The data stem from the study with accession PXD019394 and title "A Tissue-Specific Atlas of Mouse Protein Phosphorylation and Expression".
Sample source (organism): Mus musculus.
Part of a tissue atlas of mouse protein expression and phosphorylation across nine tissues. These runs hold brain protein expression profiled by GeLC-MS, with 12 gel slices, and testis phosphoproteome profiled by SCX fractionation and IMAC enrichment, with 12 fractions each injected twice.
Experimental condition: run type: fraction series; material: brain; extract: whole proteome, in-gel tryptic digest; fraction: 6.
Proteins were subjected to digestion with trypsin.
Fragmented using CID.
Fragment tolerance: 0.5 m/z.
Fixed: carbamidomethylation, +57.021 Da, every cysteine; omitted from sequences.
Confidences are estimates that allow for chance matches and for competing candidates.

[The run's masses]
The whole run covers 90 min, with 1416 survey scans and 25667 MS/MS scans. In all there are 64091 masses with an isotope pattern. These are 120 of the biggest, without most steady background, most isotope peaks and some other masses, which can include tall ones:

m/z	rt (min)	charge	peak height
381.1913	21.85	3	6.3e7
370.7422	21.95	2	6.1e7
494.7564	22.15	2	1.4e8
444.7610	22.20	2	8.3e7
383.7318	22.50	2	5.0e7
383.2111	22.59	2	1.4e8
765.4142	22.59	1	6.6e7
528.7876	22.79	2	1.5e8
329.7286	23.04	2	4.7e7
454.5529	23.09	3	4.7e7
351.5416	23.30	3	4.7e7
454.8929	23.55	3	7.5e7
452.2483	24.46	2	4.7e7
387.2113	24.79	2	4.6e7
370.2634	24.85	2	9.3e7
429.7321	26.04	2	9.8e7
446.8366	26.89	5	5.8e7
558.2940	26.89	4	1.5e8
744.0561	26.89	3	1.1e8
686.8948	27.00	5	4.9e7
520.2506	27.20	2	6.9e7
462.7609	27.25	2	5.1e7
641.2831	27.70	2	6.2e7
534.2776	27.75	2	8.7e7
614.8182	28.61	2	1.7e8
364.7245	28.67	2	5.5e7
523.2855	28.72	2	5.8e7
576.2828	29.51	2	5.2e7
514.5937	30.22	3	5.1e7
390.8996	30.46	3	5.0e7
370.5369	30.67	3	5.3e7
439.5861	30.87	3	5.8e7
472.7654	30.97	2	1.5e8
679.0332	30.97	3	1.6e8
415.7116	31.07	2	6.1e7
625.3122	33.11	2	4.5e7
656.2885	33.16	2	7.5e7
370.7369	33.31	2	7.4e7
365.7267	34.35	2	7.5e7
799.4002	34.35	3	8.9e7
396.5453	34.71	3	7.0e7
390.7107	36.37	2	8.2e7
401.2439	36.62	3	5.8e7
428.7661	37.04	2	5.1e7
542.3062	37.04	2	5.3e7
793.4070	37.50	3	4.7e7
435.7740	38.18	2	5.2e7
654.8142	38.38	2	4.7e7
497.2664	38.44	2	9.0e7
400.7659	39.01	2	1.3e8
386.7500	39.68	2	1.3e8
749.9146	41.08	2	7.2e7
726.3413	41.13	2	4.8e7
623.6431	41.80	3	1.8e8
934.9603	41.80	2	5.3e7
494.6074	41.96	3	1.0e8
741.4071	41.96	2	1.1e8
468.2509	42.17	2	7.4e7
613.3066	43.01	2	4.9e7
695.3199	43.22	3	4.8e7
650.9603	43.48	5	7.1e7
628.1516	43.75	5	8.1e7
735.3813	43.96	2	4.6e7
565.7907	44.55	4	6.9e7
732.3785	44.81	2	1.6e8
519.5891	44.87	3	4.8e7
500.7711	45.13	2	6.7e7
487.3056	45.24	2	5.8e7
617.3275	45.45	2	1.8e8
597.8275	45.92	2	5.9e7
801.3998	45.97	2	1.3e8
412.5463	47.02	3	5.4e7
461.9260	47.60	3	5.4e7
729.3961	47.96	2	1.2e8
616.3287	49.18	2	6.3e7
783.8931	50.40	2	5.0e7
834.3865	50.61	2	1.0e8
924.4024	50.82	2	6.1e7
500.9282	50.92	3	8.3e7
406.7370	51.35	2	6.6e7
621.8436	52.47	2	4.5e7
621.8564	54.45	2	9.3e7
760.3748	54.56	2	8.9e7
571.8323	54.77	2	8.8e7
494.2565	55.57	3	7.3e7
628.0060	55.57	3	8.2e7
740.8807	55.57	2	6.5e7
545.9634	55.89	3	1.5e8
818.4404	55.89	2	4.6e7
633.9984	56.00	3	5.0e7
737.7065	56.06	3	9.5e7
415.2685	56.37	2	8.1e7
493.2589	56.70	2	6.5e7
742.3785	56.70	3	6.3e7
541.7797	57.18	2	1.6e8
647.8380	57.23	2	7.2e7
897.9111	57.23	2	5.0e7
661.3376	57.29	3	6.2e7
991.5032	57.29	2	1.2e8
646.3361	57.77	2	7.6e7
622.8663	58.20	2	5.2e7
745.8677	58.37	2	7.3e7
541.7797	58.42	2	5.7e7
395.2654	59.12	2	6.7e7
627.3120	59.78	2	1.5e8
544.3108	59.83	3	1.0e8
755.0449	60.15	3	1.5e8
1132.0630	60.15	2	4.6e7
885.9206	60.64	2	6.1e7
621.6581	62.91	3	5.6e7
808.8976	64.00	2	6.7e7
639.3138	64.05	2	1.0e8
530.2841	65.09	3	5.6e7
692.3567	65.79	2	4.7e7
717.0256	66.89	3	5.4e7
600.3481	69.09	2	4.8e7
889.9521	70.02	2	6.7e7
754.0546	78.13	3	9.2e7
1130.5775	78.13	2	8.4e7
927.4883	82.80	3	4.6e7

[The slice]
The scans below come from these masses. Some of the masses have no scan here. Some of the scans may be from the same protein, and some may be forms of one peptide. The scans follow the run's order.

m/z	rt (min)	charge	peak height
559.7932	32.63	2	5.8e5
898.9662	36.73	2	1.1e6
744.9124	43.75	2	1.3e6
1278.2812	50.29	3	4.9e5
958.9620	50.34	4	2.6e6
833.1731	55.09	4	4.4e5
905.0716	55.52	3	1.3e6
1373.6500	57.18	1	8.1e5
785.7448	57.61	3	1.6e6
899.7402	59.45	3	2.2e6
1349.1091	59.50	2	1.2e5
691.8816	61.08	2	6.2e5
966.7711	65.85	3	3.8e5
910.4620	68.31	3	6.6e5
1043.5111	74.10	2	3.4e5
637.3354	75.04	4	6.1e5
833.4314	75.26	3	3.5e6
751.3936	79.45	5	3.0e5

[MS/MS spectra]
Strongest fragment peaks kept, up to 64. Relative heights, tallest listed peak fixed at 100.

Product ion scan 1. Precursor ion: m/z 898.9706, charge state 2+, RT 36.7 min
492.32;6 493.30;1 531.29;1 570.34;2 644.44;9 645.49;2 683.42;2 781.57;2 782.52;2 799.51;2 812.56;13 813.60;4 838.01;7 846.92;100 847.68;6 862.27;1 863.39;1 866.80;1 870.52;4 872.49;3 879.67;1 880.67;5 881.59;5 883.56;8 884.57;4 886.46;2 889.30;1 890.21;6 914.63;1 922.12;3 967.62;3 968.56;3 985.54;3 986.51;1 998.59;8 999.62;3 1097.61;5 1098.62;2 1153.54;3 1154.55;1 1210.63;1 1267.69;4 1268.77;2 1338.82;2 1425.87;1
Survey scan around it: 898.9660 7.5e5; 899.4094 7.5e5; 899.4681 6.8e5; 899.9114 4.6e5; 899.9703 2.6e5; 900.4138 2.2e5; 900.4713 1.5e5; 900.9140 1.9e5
Candidate: unknown

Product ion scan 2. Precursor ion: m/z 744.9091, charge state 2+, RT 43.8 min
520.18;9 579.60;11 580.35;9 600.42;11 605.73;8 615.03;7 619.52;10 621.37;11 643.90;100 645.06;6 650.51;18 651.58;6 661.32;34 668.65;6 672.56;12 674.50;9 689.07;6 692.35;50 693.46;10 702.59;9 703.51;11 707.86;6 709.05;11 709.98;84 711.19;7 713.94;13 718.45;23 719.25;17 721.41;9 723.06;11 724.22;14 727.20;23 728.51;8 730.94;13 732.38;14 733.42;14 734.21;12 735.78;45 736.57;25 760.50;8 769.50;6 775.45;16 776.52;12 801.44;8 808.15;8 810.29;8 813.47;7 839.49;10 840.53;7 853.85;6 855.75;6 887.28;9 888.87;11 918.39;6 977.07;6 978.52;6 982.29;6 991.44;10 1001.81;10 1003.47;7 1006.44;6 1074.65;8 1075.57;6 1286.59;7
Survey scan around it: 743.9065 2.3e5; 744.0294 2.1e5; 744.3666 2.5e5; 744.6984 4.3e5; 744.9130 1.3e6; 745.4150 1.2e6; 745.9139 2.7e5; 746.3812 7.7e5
Candidate: LLMEIIPEHHQK with an M+1 precursor - 25%; alternatively VM[Oxidation]AEGTAVLRRNR - 5%; alternatively anything else - 70%
The fragments do not clearly separate these candidates.
Source protein: Exocyst complex component 7 (Exoc7, O35250), if the peptide is right
Matched peaks (best match): y6 at 775.45, y8 at 1001.81, b5 at 600.42, y5-NH3 at 661.32, parent-H2O++ at 735.78

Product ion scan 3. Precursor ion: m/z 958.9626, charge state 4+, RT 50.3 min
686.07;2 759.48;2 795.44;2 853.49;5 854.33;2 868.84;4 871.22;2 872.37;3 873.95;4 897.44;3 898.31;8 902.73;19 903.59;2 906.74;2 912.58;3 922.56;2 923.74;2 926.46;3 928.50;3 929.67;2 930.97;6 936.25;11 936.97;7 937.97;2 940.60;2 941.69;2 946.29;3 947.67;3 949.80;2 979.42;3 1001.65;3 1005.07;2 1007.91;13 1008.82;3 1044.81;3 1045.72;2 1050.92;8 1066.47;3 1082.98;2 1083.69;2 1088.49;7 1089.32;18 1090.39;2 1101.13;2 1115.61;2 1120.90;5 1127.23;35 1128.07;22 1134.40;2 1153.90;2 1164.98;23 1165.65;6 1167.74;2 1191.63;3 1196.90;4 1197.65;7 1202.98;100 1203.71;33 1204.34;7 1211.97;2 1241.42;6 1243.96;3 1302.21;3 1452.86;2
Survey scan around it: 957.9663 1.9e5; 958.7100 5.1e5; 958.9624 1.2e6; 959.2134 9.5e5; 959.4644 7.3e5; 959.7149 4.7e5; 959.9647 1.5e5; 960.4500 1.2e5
Candidate: IINLDNESQTTSSSNNEKPEQEKEEDIAVLAEEK with an M+1 precursor - 65%; alternatively anything else - 35%
Source protein: WD repeat-containing protein 48 (Wdr48, Q8BH57), if the peptide is right
Matched peaks: y7 at 759.48, y8 at 872.37, y23++ at 1302.21, y25+++ at 936.25, y27+++ at 1007.91, y30+++ at 1127.23, y32+++ at 1202.98, b21++ at 1165.65, b7-NH3 at 795.44

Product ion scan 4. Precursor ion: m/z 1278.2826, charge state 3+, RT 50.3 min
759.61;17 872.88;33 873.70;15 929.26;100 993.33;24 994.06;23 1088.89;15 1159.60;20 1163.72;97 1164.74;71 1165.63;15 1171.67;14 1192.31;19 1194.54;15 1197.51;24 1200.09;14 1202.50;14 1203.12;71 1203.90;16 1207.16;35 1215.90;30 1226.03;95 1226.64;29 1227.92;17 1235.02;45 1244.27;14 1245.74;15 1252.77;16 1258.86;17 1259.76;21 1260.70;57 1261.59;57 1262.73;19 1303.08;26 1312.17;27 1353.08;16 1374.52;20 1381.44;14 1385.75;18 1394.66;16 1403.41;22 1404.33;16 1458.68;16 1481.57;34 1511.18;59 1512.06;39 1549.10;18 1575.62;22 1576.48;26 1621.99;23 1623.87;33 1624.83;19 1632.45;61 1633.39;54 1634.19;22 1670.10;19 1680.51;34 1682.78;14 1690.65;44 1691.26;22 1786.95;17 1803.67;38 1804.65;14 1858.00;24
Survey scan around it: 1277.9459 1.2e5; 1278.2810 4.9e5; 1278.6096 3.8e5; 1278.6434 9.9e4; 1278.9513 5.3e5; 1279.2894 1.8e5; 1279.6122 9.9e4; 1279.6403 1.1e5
Candidate: IINLDNESQTTSSSNNEKPEQ[Deamidated]EKEEDIAVLAEEK - 35%; alternatively IINLDNESQTTSSSNN[Deamidated]EKPEQEKEEDIAVLAEEK - 15%; alternatively IINLDNESQTTSSSN[Deamidated]NEKPEQEKEEDIAVLAEEK - 15%; alternatively anything else - 35%
The peaks do not settle the modification site.
Source protein: WD repeat-containing protein 48 (Wdr48, Q8BH57), if the peptide is right
Matched peaks (best match): y7 at 759.61, y11 at 1245.74, y16 at 1858.00, y17++ at 993.33, y21++ at 1215.90, y23++ at 1303.08, y24++ at 1353.08, y27++ at 1511.18, y28++ at 1575.62, y30++ at 1690.65, y32++ at 1803.67, y32+++ at 1203.12, b26++ at 1481.57, b13-H2O at 1385.75

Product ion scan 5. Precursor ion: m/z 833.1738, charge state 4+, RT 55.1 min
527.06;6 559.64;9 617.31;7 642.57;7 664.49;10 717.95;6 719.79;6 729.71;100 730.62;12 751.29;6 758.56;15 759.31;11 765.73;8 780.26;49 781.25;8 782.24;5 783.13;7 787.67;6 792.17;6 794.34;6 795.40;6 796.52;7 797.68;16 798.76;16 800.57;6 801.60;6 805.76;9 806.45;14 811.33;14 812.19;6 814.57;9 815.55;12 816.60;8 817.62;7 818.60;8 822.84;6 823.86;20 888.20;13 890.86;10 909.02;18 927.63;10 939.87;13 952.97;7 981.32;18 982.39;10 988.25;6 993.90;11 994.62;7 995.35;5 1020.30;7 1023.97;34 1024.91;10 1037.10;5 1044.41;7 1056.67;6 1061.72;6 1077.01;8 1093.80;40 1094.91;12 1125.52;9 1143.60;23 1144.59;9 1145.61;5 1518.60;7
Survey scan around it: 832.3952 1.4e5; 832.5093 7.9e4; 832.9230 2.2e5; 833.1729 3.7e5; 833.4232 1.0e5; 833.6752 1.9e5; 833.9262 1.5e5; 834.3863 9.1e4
Candidate: VLHYGDLEESPQGEVPHDSLQDKLPVADIK with an M+1 precursor - 80%; alternatively VLHYGDLEESPQGEVPHDSLQ[Deamidated]DKLPVADIK - 10%; alternatively anything else - 10%
Either deamidation, or the instrument picked a heavier isotope.
Source protein: Engulfment and cell motility protein 1 (Elmo1, Q8BPU7)
Matched peaks (best match): y6 at 642.57, y15+++ at 559.64, y16++ at 888.20, y17++ at 952.97, y18++ at 981.32, y20++ at 1093.80, y20+++ at 729.71, y21+++ at 758.56, y26+++ at 939.87, b7 at 798.76, b8 at 927.63, b9 at 1056.67, b10 at 1143.60, b28+++ at 1023.97, b10-H2O at 1125.52, b15-H2O++ at 818.60, b10 isotope at 1144.59

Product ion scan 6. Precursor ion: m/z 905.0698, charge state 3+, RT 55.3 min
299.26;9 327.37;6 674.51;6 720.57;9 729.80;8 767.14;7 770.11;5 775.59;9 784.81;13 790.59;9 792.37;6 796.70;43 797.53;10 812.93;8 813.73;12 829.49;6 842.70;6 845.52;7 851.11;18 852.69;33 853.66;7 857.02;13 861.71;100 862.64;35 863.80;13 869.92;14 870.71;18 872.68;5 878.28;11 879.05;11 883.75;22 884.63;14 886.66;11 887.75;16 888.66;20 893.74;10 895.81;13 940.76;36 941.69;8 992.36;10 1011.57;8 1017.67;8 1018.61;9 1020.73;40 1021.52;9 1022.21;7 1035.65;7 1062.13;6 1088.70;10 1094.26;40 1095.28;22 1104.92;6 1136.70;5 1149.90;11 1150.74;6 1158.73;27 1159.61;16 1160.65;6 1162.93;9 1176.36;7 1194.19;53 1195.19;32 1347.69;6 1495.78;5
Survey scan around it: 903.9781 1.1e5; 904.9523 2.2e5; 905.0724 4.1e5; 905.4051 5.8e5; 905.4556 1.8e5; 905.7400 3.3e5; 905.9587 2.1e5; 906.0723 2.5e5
Candidate: YYAEM[Oxidation]CASPGQSDTTFLEEELKK - 99%
Source protein: Glucose 1,6-bisphosphate synthase (Pgm2l1, Q8CAA7)
Matched peaks: y7 at 888.66, y8 at 1035.65, y9 at 1136.70, y12++ at 720.57, y13++ at 784.81, y14++ at 812.93, y15++ at 861.71, y17++ at 940.76, y18++ at 1020.73, y19++ at 1094.26, y20++ at 1158.73, y21++ at 1194.19, y21+++ at 796.70, y22+++ at 851.11, b2 at 327.37, b8 at 992.36, y8-H2O at 1017.67, y8-NH3 at 1018.61, y15-H2O++ at 852.69, y18-H2O++ at 1011.57, a2 at 299.26, b13-H2O++ or y19+++ at 729.80, y6 or y13-H2O++ at 775.59

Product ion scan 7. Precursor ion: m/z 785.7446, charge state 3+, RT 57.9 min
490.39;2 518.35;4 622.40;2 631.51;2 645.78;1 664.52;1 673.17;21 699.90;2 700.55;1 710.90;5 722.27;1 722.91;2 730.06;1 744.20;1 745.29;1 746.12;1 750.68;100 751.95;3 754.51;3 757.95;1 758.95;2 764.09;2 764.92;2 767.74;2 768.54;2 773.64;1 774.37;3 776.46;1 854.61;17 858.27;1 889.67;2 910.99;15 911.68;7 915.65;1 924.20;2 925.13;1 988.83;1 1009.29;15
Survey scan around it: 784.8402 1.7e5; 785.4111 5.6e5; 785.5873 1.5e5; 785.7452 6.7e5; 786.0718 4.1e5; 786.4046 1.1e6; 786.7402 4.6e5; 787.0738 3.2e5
Candidate: no confident match

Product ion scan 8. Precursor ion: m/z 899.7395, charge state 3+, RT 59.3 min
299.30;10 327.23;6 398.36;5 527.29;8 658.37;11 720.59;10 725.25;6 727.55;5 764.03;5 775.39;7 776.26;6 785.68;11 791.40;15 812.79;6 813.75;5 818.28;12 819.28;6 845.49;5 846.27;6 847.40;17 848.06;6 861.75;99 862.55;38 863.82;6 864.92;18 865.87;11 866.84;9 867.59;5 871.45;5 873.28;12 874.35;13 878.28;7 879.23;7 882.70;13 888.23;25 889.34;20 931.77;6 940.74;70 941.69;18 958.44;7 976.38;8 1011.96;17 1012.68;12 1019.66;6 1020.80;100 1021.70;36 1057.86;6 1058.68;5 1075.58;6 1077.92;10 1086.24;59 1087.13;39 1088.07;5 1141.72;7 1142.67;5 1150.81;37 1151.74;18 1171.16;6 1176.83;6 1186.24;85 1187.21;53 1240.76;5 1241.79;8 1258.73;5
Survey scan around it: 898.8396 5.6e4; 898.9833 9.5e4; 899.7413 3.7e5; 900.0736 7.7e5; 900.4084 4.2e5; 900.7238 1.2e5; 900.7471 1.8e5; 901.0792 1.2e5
Compared with scan 6, the neutral mass is about 15.99 Da lighter. Shared peaks include scan 6's b2, y7, y12++, y15++, y17++ and y18++. Moved by the same mass, divided by the ion's charge: scan 6's b8 to 976.38, y19++ to 1086.24, y20++ to 1150.81, y21++ to 1186.24, y21+++ to 791.40.
Candidate: YYAEMCASPGQSDTTFLEEELKK - 99%
Source protein: Glucose 1,6-bisphosphate synthase (Pgm2l1, Q8CAA7)
Matched peaks: y6 at 775.39, y7 at 888.23, y12++ at 720.59, y15++ at 861.75, y17++ at 940.74, y18++ at 1020.80, y19++ at 1086.24, y20++ at 1150.81, y21++ at 1186.24, y21+++ at 791.40, b2 at 327.23, b3 at 398.36, b4 at 527.29, b5 at 658.37, b6 at 818.28, b8 at 976.38, a2 at 299.30, y18-NH3++ or y18-H2O++ at 1011.96, b6 isotope at 819.28

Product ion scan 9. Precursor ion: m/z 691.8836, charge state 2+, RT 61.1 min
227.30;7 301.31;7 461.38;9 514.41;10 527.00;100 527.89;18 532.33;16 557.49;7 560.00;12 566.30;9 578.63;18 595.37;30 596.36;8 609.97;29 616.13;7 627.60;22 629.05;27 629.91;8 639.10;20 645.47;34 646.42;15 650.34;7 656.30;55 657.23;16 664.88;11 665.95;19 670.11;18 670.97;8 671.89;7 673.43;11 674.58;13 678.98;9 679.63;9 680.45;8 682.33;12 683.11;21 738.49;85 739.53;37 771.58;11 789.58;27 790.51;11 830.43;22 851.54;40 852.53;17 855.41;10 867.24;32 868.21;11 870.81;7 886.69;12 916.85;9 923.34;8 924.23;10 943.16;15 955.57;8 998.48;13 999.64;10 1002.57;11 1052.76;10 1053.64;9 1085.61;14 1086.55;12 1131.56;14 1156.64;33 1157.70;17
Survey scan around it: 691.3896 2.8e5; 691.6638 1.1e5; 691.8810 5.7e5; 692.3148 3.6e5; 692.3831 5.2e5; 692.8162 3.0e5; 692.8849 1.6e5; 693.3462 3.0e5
Candidate: LLASFIPTTYEK - 90%
Source protein: Sphingomyelin phosphodiesterase 3 (Smpd3, Q9JJY3)
Matched peaks: y6 at 738.49, y7 at 851.54, y8 at 998.48, y9 at 1085.61, y10 at 1156.64, b2 at 227.30, b5 at 532.33, b6 at 645.47, b5-H2O at 514.41, parent-H2O++ at 683.11, b6 isotope at 646.42, y6 isotope at 739.53, y7 isotope at 852.53, y8 isotope at 999.64, y9 isotope at 1086.55, y10 isotope at 1157.70

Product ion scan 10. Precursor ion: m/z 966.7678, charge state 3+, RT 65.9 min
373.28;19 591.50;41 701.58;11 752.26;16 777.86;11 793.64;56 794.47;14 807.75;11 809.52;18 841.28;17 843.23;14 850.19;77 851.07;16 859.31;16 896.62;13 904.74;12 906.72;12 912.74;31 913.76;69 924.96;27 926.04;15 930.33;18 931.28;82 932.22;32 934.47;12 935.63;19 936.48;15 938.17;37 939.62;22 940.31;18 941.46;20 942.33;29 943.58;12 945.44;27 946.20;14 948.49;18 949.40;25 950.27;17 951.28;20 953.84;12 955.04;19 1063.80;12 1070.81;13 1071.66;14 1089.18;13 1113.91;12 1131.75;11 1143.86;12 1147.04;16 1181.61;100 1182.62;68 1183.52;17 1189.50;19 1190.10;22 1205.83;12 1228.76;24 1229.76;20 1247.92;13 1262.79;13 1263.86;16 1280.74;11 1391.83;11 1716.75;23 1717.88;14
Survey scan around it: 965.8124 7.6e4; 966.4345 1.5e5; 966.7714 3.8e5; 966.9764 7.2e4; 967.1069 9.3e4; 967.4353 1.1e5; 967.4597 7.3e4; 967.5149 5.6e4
Candidate: EPTEEVAGGSEGCQATLPICQYFPEK with an M+1 precursor - 30%; alternatively EPTEEVAGGSEGCQ[Deamidated]ATLPICQYFPEK - 25%; alternatively anything else - 45%
Either deamidation, or the instrument picked a heavier isotope.
Source protein: Guanylate cyclase soluble subunit alpha-1 (Gucy1a1, Q9ERL9), if the peptide is right
Matched peaks (best match): y3 at 373.28, y9 at 1181.61, y9++ at 591.50, y15++ at 906.72, y19++ at 1071.66, b15++ at 752.26, b17 at 1716.75, b17++ at 859.31, b22++ at 1189.50, b16-H2O++ at 793.64, b17-H2O++ at 850.19, b19-H2O++ at 955.04, y9 isotope at 1182.62, b17 isotope at 1717.88

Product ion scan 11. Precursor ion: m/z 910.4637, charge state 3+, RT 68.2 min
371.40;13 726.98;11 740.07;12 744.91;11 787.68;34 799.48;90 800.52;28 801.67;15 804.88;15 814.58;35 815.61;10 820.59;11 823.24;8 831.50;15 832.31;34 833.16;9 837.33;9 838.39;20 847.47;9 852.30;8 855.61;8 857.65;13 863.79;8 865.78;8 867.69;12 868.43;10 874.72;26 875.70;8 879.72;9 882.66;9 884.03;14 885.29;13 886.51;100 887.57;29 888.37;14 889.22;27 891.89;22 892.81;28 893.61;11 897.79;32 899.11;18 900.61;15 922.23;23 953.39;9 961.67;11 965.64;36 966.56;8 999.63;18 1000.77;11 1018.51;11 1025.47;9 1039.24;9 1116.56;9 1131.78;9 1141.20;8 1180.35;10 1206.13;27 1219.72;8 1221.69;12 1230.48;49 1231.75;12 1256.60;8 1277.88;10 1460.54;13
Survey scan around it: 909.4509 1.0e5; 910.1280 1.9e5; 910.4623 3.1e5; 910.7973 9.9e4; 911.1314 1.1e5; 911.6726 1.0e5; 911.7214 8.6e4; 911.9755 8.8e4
Candidate: AVVPQDSSAYLVEEIQLSPDSEPVR with an M+1 precursor - 90%
Source protein: Semaphorin-4A (Sema4a, Q62178)
Matched peaks: y3 at 371.40, y7 at 799.48, y8 at 886.51, y9 at 999.63, y22++ at 1230.48, b9 at 855.61, b10 at 1018.51, b11 at 1131.78, b14++ at 744.91, b16++ at 865.78, b17++ at 922.23, b18++ at 965.64, b24++ at 1277.88, y8-H2O at 868.43, b9-NH3 at 838.39, y7 isotope at 800.52, y8 isotope at 887.57, y9 isotope at 1000.77

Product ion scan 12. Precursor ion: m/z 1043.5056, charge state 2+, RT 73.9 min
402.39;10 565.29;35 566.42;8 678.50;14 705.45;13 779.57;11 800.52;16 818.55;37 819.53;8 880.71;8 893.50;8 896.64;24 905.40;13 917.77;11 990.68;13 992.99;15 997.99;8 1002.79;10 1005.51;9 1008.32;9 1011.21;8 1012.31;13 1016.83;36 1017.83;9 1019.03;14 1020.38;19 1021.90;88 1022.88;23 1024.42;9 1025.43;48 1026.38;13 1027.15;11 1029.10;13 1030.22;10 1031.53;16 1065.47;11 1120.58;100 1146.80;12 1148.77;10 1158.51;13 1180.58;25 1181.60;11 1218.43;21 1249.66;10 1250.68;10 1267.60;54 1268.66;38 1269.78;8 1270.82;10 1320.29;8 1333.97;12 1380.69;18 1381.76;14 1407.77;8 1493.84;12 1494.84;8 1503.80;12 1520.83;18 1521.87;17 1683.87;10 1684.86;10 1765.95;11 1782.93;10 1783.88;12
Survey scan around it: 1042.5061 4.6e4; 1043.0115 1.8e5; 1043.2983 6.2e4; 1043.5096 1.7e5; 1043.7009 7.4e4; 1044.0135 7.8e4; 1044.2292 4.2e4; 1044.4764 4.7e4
Candidate: DFDTLLLSDDGNTLYVGAR with an M+1 precursor - 99%
Source protein: Semaphorin-4A (Sema4a, Q62178)
Matched peaks: y4 at 402.39, y5 at 565.29, y6 at 678.50, y7 at 779.57, y8 at 893.50, y10 at 1065.47, y11 at 1180.58, y12 at 1267.60, y13 at 1380.69, y14 at 1493.84, b6 at 705.45, b7 at 818.55, b8 at 905.40, b9 at 1020.38, b13 at 1407.77, b14 at 1520.83, b15 at 1683.87, b16 at 1782.93, y12-H2O at 1249.66, b7-H2O at 800.52, b14-NH3 at 1503.80, b16-NH3 at 1765.95, y5 isotope at 566.42, b7 isotope at 819.53, y11 isotope at 1181.60, y12 isotope at 1268.66, y13 isotope at 1381.76, y14 isotope at 1494.84, b14 isotope at 1521.87, b15 isotope at 1684.86, b16 isotope at 1783.88

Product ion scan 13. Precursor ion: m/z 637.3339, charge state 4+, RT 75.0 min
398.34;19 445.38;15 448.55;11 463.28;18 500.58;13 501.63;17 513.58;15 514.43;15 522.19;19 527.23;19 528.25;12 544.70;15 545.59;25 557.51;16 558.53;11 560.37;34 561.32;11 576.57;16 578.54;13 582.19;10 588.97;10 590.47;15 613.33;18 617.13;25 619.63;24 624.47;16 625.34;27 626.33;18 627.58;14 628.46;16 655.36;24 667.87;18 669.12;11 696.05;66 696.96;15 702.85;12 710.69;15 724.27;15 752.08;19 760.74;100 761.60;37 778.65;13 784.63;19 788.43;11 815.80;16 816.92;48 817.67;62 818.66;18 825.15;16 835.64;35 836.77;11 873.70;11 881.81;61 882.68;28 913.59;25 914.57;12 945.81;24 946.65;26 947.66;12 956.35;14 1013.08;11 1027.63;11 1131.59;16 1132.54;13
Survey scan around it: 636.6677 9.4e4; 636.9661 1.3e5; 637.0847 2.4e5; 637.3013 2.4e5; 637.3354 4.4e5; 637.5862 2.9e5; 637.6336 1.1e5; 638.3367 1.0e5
Candidate: RLQEQEELENYIEHVLLHRP with an M+1 precursor - 35%; alternatively RLQEQEELEN[Deamidated]YIEHVLLHRP - 35%; alternatively anything else - 30%
Either deamidation, or the instrument picked a heavier isotope.
Source protein: Neurosecretory protein VGF (Vgf, Q0VGU4), if the peptide is right
Matched peaks (best match): y4 at 522.19, y11++ at 696.05, y12++ at 760.74, y13++ at 816.92, y14++ at 881.81, b3 at 398.34, b4 at 527.23, b5 at 655.36, b7 at 913.59, b9++ at 578.54, b15++ at 956.35, b7 isotope at 914.57

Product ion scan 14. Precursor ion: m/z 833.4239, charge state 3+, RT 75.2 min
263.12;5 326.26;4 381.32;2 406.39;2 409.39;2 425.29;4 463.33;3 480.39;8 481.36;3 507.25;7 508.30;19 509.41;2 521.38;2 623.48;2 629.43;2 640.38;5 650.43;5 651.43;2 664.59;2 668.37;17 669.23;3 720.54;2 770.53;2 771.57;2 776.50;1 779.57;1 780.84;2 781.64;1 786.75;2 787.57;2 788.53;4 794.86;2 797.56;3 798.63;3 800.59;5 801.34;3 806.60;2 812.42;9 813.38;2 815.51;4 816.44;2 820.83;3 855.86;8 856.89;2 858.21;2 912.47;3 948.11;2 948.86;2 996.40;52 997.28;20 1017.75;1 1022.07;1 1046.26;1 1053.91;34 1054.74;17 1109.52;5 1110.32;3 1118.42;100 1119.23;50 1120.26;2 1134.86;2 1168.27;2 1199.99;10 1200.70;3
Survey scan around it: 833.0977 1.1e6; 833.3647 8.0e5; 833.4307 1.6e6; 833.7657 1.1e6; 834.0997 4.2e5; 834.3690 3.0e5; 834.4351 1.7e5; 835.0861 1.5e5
Candidate: VYEDPALSAIFLHN[Deamidated]NYNYILK - 45%; alternatively VYEDPALSAIFLHNN[Deamidated]YNYILK - 40%; alternatively VYEDPALSAIFLHNNYN[Deamidated]YILK - 5%
The peaks do not settle the modification site.
Source protein: Exocyst complex component 7 (Exoc7, O35250)
Matched peaks (best match): y5 at 650.43, y13++ at 812.42, y15++ at 912.47, y16++ at 948.11, y17++ at 996.40, y18++ at 1053.91, y19++ at 1118.42, y20++ at 1199.99, y20+++ at 800.59, b2 at 263.12, b4 at 507.25, b7 at 788.53, y5 isotope at 651.43

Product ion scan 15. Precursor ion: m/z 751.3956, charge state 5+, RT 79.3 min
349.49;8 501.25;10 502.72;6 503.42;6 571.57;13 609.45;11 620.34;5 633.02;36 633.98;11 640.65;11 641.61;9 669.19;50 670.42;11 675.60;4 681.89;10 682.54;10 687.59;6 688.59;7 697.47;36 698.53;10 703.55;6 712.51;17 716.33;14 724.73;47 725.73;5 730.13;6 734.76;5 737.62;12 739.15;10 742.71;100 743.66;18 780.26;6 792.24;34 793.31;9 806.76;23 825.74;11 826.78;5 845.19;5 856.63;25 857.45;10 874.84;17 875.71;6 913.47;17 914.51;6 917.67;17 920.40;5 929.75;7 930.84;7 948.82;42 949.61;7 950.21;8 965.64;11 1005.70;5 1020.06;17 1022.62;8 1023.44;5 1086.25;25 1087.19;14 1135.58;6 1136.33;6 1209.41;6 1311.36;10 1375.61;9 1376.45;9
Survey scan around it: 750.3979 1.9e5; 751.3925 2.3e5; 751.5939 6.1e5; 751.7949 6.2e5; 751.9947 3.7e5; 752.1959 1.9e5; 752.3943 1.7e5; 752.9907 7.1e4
Candidate: FVHTSFHGVGHDYVQLAFQVFGFKPPIPVPEQK - 99%
Source protein: Glucose 1,6-bisphosphate synthase (Pgm2l1, Q8CAA7)
Matched peaks: y4 at 501.25, y6 at 697.47, y6++ at 349.49, y11++ at 640.65, y12++ at 669.19, y16++ at 929.75, y16+++ at 620.34, b8 at 913.47, b17++ at 948.82, b17+++ at 633.02, b19+++ at 724.73, b21++ at 1209.41, b21+++ at 806.76, b22+++ at 825.74, b23++ at 1311.36, b23+++ at 874.84, b24++ at 1375.61, y13++ or b13++ at 742.71, y14++ or b14++ at 792.24, b15++ or b7 at 856.63, y6 isotope at 698.53, b8 isotope at 914.51

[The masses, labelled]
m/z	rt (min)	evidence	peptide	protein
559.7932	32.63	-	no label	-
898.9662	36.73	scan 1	no label	-
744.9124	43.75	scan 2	LLMEIIPEHHQK with an M+1 precursor (only a guess)	Exoc7, if the peptide is right
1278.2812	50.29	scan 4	IINLDNESQTTSSSNNEKPEQ[Deamidated]EKEEDIAVLAEEK (only a guess)	Wdr48, if the peptide is right
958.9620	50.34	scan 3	IINLDNESQTTSSSNNEKPEQEKEEDIAVLAEEK with an M+1 precursor (uncertain)	Wdr48, if the peptide is right
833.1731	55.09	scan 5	VLHYGDLEESPQGEVPHDSLQDKLPVADIK with an M+1 precursor (uncertain)	Elmo1
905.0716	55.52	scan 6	YYAEM[Oxidation]CASPGQSDTTFLEEELKK	Pgm2l1
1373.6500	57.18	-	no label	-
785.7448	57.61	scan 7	no label	-
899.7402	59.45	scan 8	YYAEMCASPGQSDTTFLEEELKK	Pgm2l1
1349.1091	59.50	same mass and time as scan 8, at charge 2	YYAEMCASPGQSDTTFLEEELKK	Pgm2l1
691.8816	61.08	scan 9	LLASFIPTTYEK	Smpd3
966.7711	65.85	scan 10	EPTEEVAGGSEGCQATLPICQYFPEK with an M+1 precursor (only a guess)	Gucy1a1, if the peptide is right
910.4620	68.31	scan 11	AVVPQDSSAYLVEEIQLSPDSEPVR with an M+1 precursor	Sema4a
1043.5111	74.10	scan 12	DFDTLLLSDDGNTLYVGAR with an M+1 precursor	Sema4a
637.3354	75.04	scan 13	RLQEQEELENYIEHVLLHRP with an M+1 precursor (only a guess)	Vgf, if the peptide is right
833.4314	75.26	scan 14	VYEDPALSAIFLHN[Deamidated]NYNYILK (site uncertain)	Exoc7
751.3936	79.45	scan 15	FVHTSFHGVGHDYVQLAFQVFGFKPPIPVPEQK	Pgm2l1

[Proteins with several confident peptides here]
- Scans 6, 8 and 15: 2 peptides of Glucose 1,6-bisphosphate synthase (Pgm2l1, Q8CAA7). These scans cover residues 260-292 and 577-599 of its 621 residues.
- Scans 11 and 12: 2 peptides of Semaphorin-4A (Sema4a, Q62178). These scans cover residues 63-81 and 446-470 of its 760 residues.